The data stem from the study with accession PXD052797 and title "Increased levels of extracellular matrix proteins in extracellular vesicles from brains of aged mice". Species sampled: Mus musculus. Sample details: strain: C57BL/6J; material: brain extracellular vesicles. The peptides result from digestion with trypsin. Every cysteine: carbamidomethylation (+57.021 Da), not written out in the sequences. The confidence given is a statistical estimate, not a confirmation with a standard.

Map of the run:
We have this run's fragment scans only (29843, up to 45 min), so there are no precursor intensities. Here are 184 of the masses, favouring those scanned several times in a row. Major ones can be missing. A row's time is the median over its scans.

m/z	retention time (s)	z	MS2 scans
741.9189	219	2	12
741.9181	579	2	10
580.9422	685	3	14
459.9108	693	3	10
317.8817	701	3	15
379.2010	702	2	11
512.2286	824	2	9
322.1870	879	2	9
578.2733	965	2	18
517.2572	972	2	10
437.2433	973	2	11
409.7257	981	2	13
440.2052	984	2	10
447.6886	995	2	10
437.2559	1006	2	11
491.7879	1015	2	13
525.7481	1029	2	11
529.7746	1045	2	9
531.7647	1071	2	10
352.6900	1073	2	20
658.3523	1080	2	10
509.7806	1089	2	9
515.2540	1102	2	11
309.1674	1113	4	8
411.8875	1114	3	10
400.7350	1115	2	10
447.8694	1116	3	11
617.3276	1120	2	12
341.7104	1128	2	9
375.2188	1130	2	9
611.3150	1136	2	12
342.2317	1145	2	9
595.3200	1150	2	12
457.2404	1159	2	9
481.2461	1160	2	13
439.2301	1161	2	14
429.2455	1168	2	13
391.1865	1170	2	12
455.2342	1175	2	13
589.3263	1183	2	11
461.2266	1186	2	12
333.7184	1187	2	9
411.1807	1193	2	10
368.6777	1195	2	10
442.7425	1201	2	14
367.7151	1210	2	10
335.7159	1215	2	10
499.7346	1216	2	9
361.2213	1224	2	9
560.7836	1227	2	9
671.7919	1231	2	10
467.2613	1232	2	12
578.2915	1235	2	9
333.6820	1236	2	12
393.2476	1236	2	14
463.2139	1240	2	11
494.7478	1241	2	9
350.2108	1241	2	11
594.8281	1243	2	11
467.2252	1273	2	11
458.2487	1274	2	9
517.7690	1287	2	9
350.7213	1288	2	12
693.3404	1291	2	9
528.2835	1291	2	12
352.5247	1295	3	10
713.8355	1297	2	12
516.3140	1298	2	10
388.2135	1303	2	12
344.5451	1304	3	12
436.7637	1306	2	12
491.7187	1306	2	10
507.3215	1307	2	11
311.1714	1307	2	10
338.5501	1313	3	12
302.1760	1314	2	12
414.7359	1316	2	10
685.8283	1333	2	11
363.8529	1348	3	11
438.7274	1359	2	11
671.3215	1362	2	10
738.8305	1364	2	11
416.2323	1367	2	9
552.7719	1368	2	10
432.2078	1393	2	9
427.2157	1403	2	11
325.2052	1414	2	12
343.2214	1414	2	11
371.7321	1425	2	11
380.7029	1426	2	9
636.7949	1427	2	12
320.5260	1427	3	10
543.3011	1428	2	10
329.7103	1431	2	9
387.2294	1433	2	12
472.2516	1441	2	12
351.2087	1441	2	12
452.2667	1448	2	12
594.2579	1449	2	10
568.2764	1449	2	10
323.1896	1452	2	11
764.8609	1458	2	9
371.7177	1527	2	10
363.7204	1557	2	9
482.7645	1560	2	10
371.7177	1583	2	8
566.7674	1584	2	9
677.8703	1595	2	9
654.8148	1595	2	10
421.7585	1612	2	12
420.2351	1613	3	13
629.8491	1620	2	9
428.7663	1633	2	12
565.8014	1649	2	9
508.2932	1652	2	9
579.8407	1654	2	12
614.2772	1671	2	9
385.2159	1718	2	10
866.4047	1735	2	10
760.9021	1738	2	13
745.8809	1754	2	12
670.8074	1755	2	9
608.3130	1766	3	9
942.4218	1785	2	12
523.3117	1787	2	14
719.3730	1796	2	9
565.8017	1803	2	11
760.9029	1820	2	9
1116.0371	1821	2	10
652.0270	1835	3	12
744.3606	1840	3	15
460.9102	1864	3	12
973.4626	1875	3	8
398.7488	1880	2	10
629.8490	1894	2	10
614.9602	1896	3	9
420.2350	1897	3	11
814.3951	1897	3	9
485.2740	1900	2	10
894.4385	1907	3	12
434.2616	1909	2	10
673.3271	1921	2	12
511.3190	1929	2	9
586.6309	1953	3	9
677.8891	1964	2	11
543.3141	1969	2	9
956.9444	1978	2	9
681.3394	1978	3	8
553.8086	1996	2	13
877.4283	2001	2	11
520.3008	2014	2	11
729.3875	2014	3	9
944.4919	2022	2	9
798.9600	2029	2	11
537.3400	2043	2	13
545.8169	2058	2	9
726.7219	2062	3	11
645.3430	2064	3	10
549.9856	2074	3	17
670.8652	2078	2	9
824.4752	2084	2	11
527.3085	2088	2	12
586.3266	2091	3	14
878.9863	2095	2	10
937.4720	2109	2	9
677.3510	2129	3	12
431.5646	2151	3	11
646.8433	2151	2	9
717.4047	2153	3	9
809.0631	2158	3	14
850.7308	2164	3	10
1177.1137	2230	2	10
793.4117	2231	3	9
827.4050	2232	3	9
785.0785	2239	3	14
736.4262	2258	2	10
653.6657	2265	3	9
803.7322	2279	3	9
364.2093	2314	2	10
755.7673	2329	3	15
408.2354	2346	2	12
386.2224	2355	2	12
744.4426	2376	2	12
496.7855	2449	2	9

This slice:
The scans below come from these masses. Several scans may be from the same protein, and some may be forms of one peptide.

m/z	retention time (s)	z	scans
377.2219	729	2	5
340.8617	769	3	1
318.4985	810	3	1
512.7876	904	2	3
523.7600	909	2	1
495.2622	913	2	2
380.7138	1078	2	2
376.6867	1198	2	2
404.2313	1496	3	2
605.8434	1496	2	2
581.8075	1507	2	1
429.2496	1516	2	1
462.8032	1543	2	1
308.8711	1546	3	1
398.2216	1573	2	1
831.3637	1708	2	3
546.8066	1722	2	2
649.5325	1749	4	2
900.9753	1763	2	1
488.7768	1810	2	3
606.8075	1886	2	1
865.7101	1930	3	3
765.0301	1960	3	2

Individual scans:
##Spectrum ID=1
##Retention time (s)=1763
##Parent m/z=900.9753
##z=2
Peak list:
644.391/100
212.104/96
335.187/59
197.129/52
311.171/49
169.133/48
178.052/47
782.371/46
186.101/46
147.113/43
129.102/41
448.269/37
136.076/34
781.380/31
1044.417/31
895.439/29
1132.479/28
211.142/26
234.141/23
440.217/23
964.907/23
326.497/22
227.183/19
Top hit: IPNVENETM(+15.99)IPVLTSK [0.90]
From: Calcium-transporting ATPase type 2C member 1 (Atp2c1, Q80XR2)
What each peak is: 129.102 y1-H2O | 147.113 y1 | 211.142 b2 | 234.141 y2 | 335.187 y3 | 448.269 y4 | 644.391 y6

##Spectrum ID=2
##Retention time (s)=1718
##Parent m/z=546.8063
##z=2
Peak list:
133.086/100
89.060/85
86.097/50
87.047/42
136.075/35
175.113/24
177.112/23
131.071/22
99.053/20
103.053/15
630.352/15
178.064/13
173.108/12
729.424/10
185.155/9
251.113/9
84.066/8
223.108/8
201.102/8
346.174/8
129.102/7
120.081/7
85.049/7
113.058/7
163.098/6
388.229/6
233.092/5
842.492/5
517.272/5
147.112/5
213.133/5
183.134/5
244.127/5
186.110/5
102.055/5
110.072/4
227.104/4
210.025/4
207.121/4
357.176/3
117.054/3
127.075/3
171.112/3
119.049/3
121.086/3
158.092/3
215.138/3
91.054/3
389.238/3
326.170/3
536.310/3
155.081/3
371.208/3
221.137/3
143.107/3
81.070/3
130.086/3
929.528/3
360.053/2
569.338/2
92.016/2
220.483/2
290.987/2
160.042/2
Top hit: YSLVLENVR [0.99]
From: VPS10 domain-containing receptor SorCS2 (Sorcs2, Q9EPR5)
What each peak is: 86.097 L/I immonium | 102.055 E immonium | 136.075 Y immonium | 158.092 y1-NH3 | 223.108 a2 | 233.092 b2-H2O | 346.174 b3-H2O | 357.176 LEN internal | 371.208 y3-NH3 | 388.229 y3 | 517.272 y4 | 630.352 y5 | 729.424 y6 | 929.528 y8

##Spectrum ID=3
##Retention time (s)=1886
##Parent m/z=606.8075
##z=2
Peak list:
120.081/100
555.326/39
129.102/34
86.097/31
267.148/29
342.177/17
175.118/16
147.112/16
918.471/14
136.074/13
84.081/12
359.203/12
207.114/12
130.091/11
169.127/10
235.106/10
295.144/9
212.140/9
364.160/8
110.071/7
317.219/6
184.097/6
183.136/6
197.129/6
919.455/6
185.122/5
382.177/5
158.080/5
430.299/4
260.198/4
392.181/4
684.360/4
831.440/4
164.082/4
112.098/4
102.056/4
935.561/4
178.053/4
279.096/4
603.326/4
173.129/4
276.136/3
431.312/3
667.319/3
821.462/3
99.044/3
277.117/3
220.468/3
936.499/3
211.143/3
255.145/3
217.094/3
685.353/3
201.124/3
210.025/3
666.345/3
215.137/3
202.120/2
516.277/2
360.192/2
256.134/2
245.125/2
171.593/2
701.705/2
Top hit: FFSFEPVPSR [0.99]
From: Glycerophosphodiester phosphodiesterase 1 (Gde1, Q9JL56)
What each peak is: 102.056 E immonium | 120.081 F immonium | 175.118 y1 | 197.129 PV internal | 207.114 FS-CO internal | 235.106 FS internal | 245.125 y2-NH3 | 267.148 a2 | 277.117 FE internal | 295.144 b2 | 342.177 y3-NH3 | 359.203 y3 | 364.160 b3-H2O | 382.177 b3 | 555.326 y5 | 666.345 y6-H2O | 684.360 y6 | 831.440 y7 | 918.471 y8

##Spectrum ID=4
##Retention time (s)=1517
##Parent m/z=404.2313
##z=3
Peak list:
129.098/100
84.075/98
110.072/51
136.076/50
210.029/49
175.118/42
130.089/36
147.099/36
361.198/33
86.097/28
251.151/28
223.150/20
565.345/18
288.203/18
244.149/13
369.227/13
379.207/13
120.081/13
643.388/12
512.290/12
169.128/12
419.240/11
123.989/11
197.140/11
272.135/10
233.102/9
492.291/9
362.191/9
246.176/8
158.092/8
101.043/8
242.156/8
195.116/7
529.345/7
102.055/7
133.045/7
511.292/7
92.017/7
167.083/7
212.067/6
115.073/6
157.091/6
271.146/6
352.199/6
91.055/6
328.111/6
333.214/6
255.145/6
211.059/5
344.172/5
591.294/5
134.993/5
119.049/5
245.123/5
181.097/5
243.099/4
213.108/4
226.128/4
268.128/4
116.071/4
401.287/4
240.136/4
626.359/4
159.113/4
Top hit: HLQLKEESVK [0.99]
From: Atlastin-1 (Atl1, Q8BH66)
What each peak is: 86.097 L/I immonium | 102.055 E immonium | 110.072 H immonium | 130.089 y1-NH3 | 251.151 b2 | 333.214 y3 | 361.198 b3-H2O | 379.207 b3 | 492.291 b4 | 591.294 y5

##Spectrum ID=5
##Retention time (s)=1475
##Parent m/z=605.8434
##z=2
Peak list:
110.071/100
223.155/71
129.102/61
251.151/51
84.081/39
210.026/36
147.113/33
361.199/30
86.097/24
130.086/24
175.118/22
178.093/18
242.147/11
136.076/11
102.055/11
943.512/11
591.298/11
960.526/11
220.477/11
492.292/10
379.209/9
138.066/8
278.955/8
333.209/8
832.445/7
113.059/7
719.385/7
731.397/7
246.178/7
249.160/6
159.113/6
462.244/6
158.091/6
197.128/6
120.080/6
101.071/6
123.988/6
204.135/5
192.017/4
The same neutral mass as scan 4, at another charge. Shared peaks include scan 4's b2, b3, b4, y3 and y5.
Top hit: HLQLKEESVK [0.99]
From: Atlastin-1 (Atl1, Q8BH66)
What each peak is: 84.081 K-NH3 immonium | 86.097 L/I immonium | 101.071 Q immonium | 102.055 E immonium | 110.071 H immonium | 129.102 y1-H2O | 130.086 y1-NH3 | 147.113 y1 | 223.155 a2 | 242.147 LQ internal | 246.178 y2 | 251.151 b2 | 333.209 y3 | 361.199 b3-H2O | 379.209 b3 | 492.292 b4 | 591.298 y5 | 719.385 y6 | 943.512 y8-NH3 | 960.526 y8

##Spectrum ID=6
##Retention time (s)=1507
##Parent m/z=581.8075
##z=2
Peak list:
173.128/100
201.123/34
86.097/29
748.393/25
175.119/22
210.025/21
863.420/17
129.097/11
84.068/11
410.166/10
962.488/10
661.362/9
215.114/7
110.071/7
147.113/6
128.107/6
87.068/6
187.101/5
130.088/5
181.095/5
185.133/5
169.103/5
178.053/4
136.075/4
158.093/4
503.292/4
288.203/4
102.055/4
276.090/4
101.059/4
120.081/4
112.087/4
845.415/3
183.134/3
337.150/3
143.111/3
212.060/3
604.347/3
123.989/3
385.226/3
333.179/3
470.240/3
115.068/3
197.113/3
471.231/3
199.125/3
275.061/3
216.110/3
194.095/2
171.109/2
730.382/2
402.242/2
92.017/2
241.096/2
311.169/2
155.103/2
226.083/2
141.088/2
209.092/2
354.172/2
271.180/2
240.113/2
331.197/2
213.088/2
Top hit: SIVDSGTTNLR [0.99]
From: Beta-secretase 1 (Bace1, P56818)
What each peak is: 86.097 L/I immonium | 112.087 R-NH3 immonium | 158.093 y1-NH3 | 173.128 a2 | 175.119 y1 | 201.123 b2 | 288.203 y2 | 402.242 y3 | 503.292 y4 | 661.362 y6 | 730.382 y7-H2O | 748.393 y7 | 845.415 y8-H2O | 863.420 y8 | 962.488 y9

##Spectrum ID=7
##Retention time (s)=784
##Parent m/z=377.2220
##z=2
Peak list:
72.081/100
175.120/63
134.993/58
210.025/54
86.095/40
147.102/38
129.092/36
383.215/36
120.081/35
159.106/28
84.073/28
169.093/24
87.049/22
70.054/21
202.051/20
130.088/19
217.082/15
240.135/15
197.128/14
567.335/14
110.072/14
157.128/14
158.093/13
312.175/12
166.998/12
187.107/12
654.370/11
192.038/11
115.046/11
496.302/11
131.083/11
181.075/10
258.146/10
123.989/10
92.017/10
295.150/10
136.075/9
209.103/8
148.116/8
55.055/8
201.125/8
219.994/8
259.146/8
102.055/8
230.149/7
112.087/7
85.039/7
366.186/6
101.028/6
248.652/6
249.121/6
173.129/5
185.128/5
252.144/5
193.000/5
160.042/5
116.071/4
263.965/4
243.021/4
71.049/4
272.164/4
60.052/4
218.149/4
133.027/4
Top hit: VSAIAHR [0.99]
From: Glycerophosphodiester phosphodiesterase 1 (Gde1, Q9JL56)
What each peak is: 72.081 V immonium | 86.095 L/I immonium | 110.072 H immonium | 112.087 R-NH3 immonium | 158.093 y1-NH3 | 175.120 y1 | 187.107 b2 | 230.149 a3 | 240.135 b3-H2O | 248.652 y4++ | 258.146 b3 | 295.150 y2-NH3 | 312.175 y2 | 366.186 y3-NH3 | 383.215 y3 | 496.302 y4 | 567.335 y5 | 654.370 y6

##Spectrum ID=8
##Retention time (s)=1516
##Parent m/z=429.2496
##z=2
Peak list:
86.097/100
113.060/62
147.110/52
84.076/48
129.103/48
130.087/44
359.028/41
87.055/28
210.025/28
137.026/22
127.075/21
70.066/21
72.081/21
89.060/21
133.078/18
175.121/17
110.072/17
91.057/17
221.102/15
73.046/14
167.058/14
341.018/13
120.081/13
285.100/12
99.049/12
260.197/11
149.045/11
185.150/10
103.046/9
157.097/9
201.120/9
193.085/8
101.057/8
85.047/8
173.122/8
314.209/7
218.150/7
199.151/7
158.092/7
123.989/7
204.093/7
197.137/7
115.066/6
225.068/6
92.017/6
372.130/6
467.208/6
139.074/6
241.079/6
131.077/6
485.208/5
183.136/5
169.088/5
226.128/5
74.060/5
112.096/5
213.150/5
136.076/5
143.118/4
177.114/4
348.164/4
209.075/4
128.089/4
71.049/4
Top hit: M(+15.99)HSLLIK [0.98]
From: Coatomer subunit alpha (Copa, Q8CIE6)
What each peak is: 86.097 L/I immonium | 110.072 H immonium | 129.103 y1-H2O | 130.087 y1-NH3 | 221.102 b2-CH4SO | 260.197 y2 | 285.100 b2 | 314.209 SLL internal | 372.130 b3 | 467.208 b4-H2O | 485.208 b4

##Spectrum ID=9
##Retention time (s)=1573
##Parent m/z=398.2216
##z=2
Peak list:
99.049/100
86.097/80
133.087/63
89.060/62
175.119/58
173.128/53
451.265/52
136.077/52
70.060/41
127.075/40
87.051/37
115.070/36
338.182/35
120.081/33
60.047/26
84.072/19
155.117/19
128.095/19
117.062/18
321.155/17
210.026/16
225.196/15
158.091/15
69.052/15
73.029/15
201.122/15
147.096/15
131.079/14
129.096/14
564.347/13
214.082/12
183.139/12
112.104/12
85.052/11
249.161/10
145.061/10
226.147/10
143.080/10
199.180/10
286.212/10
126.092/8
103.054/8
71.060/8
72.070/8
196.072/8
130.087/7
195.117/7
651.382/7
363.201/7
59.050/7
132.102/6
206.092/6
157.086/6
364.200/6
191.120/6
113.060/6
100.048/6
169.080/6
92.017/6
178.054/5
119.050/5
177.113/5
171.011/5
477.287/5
Top hit: GSSLLYR [0.99]
From: Receptor expression-enhancing protein 1 (Reep1, Q8BGH4) (or a close relative)
What each peak is: 86.097 L/I immonium | 136.077 Y immonium | 145.061 b2 | 158.091 y1-NH3 | 175.119 y1 | 214.082 b3-H2O | 321.155 y2-NH3 | 338.182 y2 | 451.265 y3 | 564.347 y4 | 651.382 y5

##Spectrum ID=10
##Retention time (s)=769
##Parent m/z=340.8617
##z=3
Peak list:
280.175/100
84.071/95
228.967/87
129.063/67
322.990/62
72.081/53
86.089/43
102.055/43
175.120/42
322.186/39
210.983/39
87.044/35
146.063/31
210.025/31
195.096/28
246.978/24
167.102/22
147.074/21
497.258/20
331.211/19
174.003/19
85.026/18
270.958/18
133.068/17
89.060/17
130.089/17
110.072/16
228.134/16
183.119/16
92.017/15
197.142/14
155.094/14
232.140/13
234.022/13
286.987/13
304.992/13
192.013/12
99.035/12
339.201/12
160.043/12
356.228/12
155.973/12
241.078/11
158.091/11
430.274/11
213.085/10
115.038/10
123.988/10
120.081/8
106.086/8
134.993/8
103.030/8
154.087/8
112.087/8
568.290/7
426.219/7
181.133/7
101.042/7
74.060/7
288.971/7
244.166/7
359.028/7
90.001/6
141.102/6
Top hit: KLNPAANHR [0.90]
From: Glycerophosphodiester phosphodiesterase 1 (Gde1, Q9JL56)
What each peak is: 110.072 H immonium | 112.087 R-NH3 immonium | 158.091 y1-NH3 | 175.120 y1 | 339.201 b3-NH3 | 356.228 b3 | 426.219 y3 | 497.258 y4 | 568.290 y5

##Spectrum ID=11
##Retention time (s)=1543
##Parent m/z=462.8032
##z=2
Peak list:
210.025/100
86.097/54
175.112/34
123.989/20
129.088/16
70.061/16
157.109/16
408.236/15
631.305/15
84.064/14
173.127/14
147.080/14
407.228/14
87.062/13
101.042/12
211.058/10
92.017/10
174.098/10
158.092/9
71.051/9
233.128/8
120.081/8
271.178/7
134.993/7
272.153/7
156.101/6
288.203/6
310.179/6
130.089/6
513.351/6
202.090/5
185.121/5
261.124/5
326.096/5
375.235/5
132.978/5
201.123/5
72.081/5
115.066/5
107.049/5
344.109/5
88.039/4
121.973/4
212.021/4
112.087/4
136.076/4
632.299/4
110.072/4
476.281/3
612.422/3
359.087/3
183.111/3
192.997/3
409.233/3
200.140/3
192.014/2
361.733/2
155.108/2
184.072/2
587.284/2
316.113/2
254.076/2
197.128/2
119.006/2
Top hit: ALQVLKPR [0.90]
From: Glycerophosphodiester phosphodiesterase 1 (Gde1, Q9JL56)
What each peak is: 72.081 V immonium | 86.097 L/I immonium | 112.087 R-NH3 immonium | 157.109 y1-H2O | 158.092 y1-NH3 | 513.351 y4 | 612.422 y5

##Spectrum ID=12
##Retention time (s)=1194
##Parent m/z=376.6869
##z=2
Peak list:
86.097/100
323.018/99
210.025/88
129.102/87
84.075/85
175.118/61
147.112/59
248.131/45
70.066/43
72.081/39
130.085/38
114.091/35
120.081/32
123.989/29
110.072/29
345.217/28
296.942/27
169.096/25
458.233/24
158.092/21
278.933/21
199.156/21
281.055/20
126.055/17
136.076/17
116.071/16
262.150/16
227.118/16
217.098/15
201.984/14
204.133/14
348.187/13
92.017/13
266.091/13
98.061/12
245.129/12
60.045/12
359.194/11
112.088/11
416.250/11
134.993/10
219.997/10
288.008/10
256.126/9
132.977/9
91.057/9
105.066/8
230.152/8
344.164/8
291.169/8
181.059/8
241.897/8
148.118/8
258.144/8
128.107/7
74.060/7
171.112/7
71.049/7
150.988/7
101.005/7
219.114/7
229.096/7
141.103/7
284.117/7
Top hit: unknown

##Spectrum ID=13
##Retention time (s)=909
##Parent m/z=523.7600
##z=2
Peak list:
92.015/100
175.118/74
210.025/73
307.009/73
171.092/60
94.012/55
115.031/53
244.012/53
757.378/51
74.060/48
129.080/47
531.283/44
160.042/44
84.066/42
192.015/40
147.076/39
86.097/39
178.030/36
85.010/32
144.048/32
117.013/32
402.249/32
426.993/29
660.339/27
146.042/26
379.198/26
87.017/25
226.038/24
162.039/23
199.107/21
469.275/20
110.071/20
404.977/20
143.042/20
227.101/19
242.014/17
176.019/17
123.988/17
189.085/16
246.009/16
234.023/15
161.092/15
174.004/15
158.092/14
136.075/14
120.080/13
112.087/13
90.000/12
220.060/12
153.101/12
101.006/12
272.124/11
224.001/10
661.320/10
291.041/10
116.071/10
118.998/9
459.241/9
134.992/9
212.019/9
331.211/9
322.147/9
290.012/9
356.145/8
Top hit: TSTPEEAGVR [0.99]
From: Phospholipid transfer protein C2CD2L (C2cd2l, Q80X80)
What each peak is: 74.060 a1 | 112.087 R-NH3 immonium | 158.092 y1-NH3 | 161.092 a2 | 175.118 y1 | 189.085 b2 | 272.124 b3-H2O | 331.211 y3 | 356.145 PEE internal | 379.198 y7++ | 402.249 y4 | 531.283 y5 | 660.339 y6 | 757.378 y7

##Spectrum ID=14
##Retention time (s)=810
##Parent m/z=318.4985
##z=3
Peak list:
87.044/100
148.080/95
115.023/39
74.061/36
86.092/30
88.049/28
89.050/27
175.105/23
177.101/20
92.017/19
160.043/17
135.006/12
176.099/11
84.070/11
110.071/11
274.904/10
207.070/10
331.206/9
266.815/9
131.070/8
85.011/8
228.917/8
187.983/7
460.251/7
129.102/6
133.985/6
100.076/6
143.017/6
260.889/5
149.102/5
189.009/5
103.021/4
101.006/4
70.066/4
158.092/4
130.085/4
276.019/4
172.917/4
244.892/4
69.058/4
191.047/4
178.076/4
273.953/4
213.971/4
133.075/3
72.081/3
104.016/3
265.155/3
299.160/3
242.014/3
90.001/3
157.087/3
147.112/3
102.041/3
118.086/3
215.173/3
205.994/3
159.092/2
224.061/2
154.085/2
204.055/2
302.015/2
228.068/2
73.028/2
Top hit: not identified

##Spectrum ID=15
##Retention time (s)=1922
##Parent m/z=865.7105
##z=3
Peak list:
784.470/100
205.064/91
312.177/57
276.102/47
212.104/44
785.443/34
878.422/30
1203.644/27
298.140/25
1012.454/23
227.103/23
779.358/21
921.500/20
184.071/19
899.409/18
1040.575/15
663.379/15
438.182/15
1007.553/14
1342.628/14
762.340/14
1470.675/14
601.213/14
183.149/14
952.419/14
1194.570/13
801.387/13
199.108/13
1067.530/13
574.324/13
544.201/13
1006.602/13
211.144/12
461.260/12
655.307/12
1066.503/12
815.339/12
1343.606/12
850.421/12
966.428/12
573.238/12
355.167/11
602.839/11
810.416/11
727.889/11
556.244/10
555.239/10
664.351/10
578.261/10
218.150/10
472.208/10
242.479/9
Top hit: M(+15.99)GAPEAGM(+15.99)AEYLFDKHTLGHGDES [0.90]
From: Ferritin heavy chain (Fth1, P09528)
What each peak is: 205.064 b2 | 212.104 b3-CH4SO | 276.102 b3 | 298.140 APE internal | 544.201 y5 | 573.238 b6 | 601.213 y6 | 815.339 y8 | 952.419 y9 | 1342.628 y12

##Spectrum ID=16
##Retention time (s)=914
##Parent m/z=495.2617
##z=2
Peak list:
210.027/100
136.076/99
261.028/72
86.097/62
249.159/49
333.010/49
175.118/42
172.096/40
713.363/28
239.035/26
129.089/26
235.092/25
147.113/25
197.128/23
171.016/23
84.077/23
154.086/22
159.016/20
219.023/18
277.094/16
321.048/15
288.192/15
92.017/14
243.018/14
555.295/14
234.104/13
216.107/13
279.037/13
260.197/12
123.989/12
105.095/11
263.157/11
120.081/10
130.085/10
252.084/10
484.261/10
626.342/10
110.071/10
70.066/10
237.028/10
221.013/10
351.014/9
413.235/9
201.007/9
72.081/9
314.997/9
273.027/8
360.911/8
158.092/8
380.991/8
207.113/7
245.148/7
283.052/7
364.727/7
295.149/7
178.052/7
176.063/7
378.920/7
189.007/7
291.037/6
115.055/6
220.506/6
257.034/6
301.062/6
Top hit: LYSAAATHR [0.99]
From: Atlastin-1 (Atl1, Q8BH66)
What each peak is: 86.097 L/I immonium | 110.071 H immonium | 136.076 Y immonium | 158.092 y1-NH3 | 175.118 y1 | 249.159 a2 | 295.149 y2-NH3 | 484.261 y4 | 555.295 y5 | 626.342 y6 | 713.363 y7

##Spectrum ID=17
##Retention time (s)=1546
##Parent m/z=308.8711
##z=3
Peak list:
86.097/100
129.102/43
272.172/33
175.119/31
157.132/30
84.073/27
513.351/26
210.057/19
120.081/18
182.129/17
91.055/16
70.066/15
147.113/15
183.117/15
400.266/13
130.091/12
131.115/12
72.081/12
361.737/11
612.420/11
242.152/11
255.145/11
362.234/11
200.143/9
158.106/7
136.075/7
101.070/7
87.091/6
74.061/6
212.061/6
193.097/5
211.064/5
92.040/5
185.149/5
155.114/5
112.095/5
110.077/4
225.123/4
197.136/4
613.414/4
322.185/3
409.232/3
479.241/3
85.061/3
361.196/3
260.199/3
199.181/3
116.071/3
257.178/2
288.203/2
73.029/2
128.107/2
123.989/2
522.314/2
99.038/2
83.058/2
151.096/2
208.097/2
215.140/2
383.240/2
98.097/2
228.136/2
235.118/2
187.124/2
Top hit: ALQVLKPR [0.99]
From: Glycerophosphodiester phosphodiesterase 1 (Gde1, Q9JL56)
What each peak is: 70.066 P immonium | 72.081 V immonium | 86.097 L/I immonium | 101.070 Q immonium | 157.132 a2 | 175.119 y1 | 228.136 QV internal | 255.145 y2-NH3 | 257.178 y4++ | 272.172 y2 | 383.240 y3-NH3 | 400.266 y3 | 513.351 y4 | 612.420 y5

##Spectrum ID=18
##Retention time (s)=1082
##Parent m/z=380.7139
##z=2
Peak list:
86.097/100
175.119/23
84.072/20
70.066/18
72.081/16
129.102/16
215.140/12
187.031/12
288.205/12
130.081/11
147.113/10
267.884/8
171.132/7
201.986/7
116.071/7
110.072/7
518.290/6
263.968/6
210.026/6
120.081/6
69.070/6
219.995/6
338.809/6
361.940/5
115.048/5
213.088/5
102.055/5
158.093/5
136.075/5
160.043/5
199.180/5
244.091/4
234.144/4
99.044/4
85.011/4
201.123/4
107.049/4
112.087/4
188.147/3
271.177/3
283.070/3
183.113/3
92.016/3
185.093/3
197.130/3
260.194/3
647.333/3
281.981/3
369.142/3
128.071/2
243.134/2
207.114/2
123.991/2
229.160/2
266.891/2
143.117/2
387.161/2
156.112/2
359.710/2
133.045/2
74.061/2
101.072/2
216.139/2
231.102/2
Top hit: IENIGSK [0.80]
From: Trace amine-associated receptor 6 (Taar6, Q5QD13), if the peptide is right
What each peak is: 86.097 L/I immonium | 102.055 E immonium | 129.102 y1-H2O | 147.113 y1 | 215.140 a2 | 234.144 y2 | 243.134 b2 | 518.290 y5 | 647.333 y6

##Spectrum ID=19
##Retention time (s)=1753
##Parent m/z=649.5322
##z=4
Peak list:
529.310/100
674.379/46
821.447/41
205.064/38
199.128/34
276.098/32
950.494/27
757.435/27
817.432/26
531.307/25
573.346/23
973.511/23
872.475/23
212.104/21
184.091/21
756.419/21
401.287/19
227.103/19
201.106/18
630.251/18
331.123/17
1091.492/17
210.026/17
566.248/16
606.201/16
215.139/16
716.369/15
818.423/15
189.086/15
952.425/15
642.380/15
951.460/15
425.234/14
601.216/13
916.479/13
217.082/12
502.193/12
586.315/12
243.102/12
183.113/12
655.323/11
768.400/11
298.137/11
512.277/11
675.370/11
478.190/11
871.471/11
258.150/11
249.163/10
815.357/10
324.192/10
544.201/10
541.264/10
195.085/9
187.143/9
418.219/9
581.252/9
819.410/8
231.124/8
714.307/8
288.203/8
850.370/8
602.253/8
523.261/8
Same neutral mass as scan 15, in a different charge state, but 3 min earlier. Shared peaks include that scan's b2, b3, y5, y6, y8 and y9.
Top hit: M(+15.99)GAPEAGM(+15.99)AEYLFDKHTLGHGDES [0.90]
From: Ferritin heavy chain (Fth1, P09528)
What each peak is: 205.064 b2 | 212.104 b3-CH4SO | 217.082 y2-H2O | 276.098 b3 | 502.193 b5 | 544.201 y5 | 601.216 y6 | 630.251 b7 | 714.307 y7 | 815.357 y8 | 952.425 y9

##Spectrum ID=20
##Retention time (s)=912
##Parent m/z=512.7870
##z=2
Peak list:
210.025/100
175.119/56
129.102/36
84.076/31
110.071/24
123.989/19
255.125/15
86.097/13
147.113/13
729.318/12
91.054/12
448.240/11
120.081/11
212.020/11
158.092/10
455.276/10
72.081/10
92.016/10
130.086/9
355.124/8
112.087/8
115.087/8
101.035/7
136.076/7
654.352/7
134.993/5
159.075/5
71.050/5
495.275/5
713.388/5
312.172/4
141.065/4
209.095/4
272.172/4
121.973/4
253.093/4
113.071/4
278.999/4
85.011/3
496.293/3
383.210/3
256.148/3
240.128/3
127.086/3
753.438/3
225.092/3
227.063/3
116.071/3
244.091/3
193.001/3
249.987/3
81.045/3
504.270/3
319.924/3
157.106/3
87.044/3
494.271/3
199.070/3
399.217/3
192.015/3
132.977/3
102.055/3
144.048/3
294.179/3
Against scan 7, this peptide measures about 271.13 Da heavier. Shared peaks include that scan's y1, y2, y3 and y4.
Top hit: DRVSAIAHR [0.70]
From: Glycerophosphodiester phosphodiesterase 1 (Gde1, Q9JL56), if the peptide is right
What each peak is: 72.081 V immonium | 86.097 L/I immonium | 110.071 H immonium | 112.087 R-NH3 immonium | 157.106 y1-H2O | 158.092 y1-NH3 | 175.119 y1 | 312.172 y2 | 383.210 y3 | 455.276 y8++ | 496.293 y4 | 504.270 precursor-NH3++ | 654.352 y6 | 713.388 b7 | 753.438 y7

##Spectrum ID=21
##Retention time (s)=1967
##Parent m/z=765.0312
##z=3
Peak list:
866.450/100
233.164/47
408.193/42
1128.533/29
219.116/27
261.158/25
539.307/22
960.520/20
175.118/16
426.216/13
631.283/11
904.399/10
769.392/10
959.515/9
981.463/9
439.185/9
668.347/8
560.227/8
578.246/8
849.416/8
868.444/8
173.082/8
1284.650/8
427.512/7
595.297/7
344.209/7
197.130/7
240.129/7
Top hit: FIM(+15.99)VPSGNM(+15.99)GVFDPTEIHNR [0.99]
From: Protein cornichon homolog 4 (Cnih4, Q9CX13)
What each peak is: 175.118 y1 | 233.164 a2 | 261.158 b2 | 408.193 b3 | 426.216 y3 | 539.307 y4 | 668.347 y5 | 769.392 y6 | 849.416 y7-NH3 | 866.450 y7 | 981.463 y8 | 1128.533 y9 | 1284.650 y11

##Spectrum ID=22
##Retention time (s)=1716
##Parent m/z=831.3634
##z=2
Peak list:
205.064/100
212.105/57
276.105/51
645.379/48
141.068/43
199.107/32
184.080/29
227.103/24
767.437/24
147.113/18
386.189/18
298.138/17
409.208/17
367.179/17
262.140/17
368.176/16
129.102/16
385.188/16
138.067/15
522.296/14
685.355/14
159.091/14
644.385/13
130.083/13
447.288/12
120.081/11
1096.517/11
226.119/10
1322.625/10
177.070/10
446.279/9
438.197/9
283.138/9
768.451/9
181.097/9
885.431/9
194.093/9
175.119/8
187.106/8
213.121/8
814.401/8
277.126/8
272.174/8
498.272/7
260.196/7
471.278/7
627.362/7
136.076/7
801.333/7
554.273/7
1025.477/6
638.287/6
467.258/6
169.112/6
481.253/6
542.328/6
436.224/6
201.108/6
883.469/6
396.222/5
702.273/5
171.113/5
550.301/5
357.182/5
Top hit: M(+15.99)GAPEAGM(+15.99)AEYLFDK [0.99]
From: Ferritin heavy chain (Fth1, P09528)
What each peak is: 120.081 F immonium | 129.102 y1-H2O | 136.076 Y immonium | 147.113 y1 | 177.070 a2 | 205.064 b2 | 226.119 GAP internal | 262.140 y2 | 276.105 b3 | 298.138 APE internal | 409.208 y3 | 438.197 b5-CH4SO | 522.296 y4 | 685.355 y5 | 814.401 y6 | 885.431 y7 | 1322.625 y12-CH4SO

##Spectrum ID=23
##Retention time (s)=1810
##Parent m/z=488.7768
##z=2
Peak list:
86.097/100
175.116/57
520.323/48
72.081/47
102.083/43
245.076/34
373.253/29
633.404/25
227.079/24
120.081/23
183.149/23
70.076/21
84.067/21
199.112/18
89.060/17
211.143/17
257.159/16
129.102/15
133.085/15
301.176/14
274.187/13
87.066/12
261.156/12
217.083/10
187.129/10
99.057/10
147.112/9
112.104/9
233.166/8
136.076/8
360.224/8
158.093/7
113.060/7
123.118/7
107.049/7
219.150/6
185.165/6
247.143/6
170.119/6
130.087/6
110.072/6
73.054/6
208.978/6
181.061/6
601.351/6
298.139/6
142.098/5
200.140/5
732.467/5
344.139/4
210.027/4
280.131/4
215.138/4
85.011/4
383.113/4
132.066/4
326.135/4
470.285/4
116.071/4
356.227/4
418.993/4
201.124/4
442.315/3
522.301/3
Top hit: EDVLFVVR [0.99]
From: VPS10 domain-containing receptor SorCS2 (Sorcs2, Q9EPR5)
What each peak is: 72.081 V immonium | 86.097 L/I immonium | 120.081 F immonium | 158.093 y1-NH3 | 175.116 y1 | 217.083 a2 | 219.150 FV-CO internal | 245.076 b2 | 247.143 FV internal | 257.159 y2-NH3 | 261.156 LF internal | 274.187 y2 | 326.135 b3-H2O | 344.139 b3 | 356.227 y3-NH3 | 360.224 VLF internal | 373.253 y3 | 520.323 y4 | 633.404 y5 | 732.467 y6

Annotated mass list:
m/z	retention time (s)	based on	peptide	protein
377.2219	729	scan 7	VSAIAHR	Gde1
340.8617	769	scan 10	KLNPAANHR	Gde1
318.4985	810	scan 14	not assigned	-
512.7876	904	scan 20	DRVSAIAHR (uncertain)	Gde1, if the peptide is right
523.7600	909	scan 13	TSTPEEAGVR	C2cd2l
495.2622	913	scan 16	LYSAAATHR	Atl1
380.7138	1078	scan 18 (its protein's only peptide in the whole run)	IENIGSK (uncertain)	Taar6, if the peptide is right (rests on one peptide)
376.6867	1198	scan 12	not assigned	-
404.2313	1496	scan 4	HLQLKEESVK	Atl1
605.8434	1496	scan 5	HLQLKEESVK	Atl1
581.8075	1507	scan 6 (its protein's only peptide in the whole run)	SIVDSGTTNLR	Bace1 (rests on one peptide)
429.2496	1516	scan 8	M(+15.99)HSLLIK	Copa
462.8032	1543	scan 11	ALQVLKPR	Gde1
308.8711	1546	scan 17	ALQVLKPR	Gde1
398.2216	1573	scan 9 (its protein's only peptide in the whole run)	GSSLLYR	Reep1 (or a close relative) (rests on one peptide)
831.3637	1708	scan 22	M(+15.99)GAPEAGM(+15.99)AEYLFDK	Fth1
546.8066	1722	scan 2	YSLVLENVR	Sorcs2
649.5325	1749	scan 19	M(+15.99)GAPEAGM(+15.99)AEYLFDKHTLGHGDES	Fth1
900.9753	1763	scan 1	IPNVENETM(+15.99)IPVLTSK	Atp2c1
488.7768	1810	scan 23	EDVLFVVR	Sorcs2
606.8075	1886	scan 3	FFSFEPVPSR	Gde1
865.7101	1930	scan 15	M(+15.99)GAPEAGM(+15.99)AEYLFDKHTLGHGDES	Fth1
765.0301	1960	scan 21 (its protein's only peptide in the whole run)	FIM(+15.99)VPSGNM(+15.99)GVFDPTEIHNR	Cnih4 (rests on one peptide)

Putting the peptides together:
- Scans 2 and 23: 2 peptides of VPS10 domain-containing receptor SorCS2 (Sorcs2, Q9EPR5). These scans cover residues 424-432 and 798-805 of its 1159 residues.
- Scans 3, 7, 10, 11 and 17: 4 peptides of Glycerophosphodiester phosphodiesterase 1 (Gde1, Q9JL56). These scans cover residues 44-53, 55-62, 65-71 and 136-144 of its 331 residues. Scan 20 may belong here too.
- Scans 4, 5 and 16: 2 peptides of Atlastin-1 (Atl1, Q8BH66). These scans cover residues 391-400 and 527-535 of its 558 residues.
- Scans 15, 19 and 22: 2 peptides of Ferritin heavy chain (Fth1, P09528). These scans cover residues 159-182 of its 182 residues.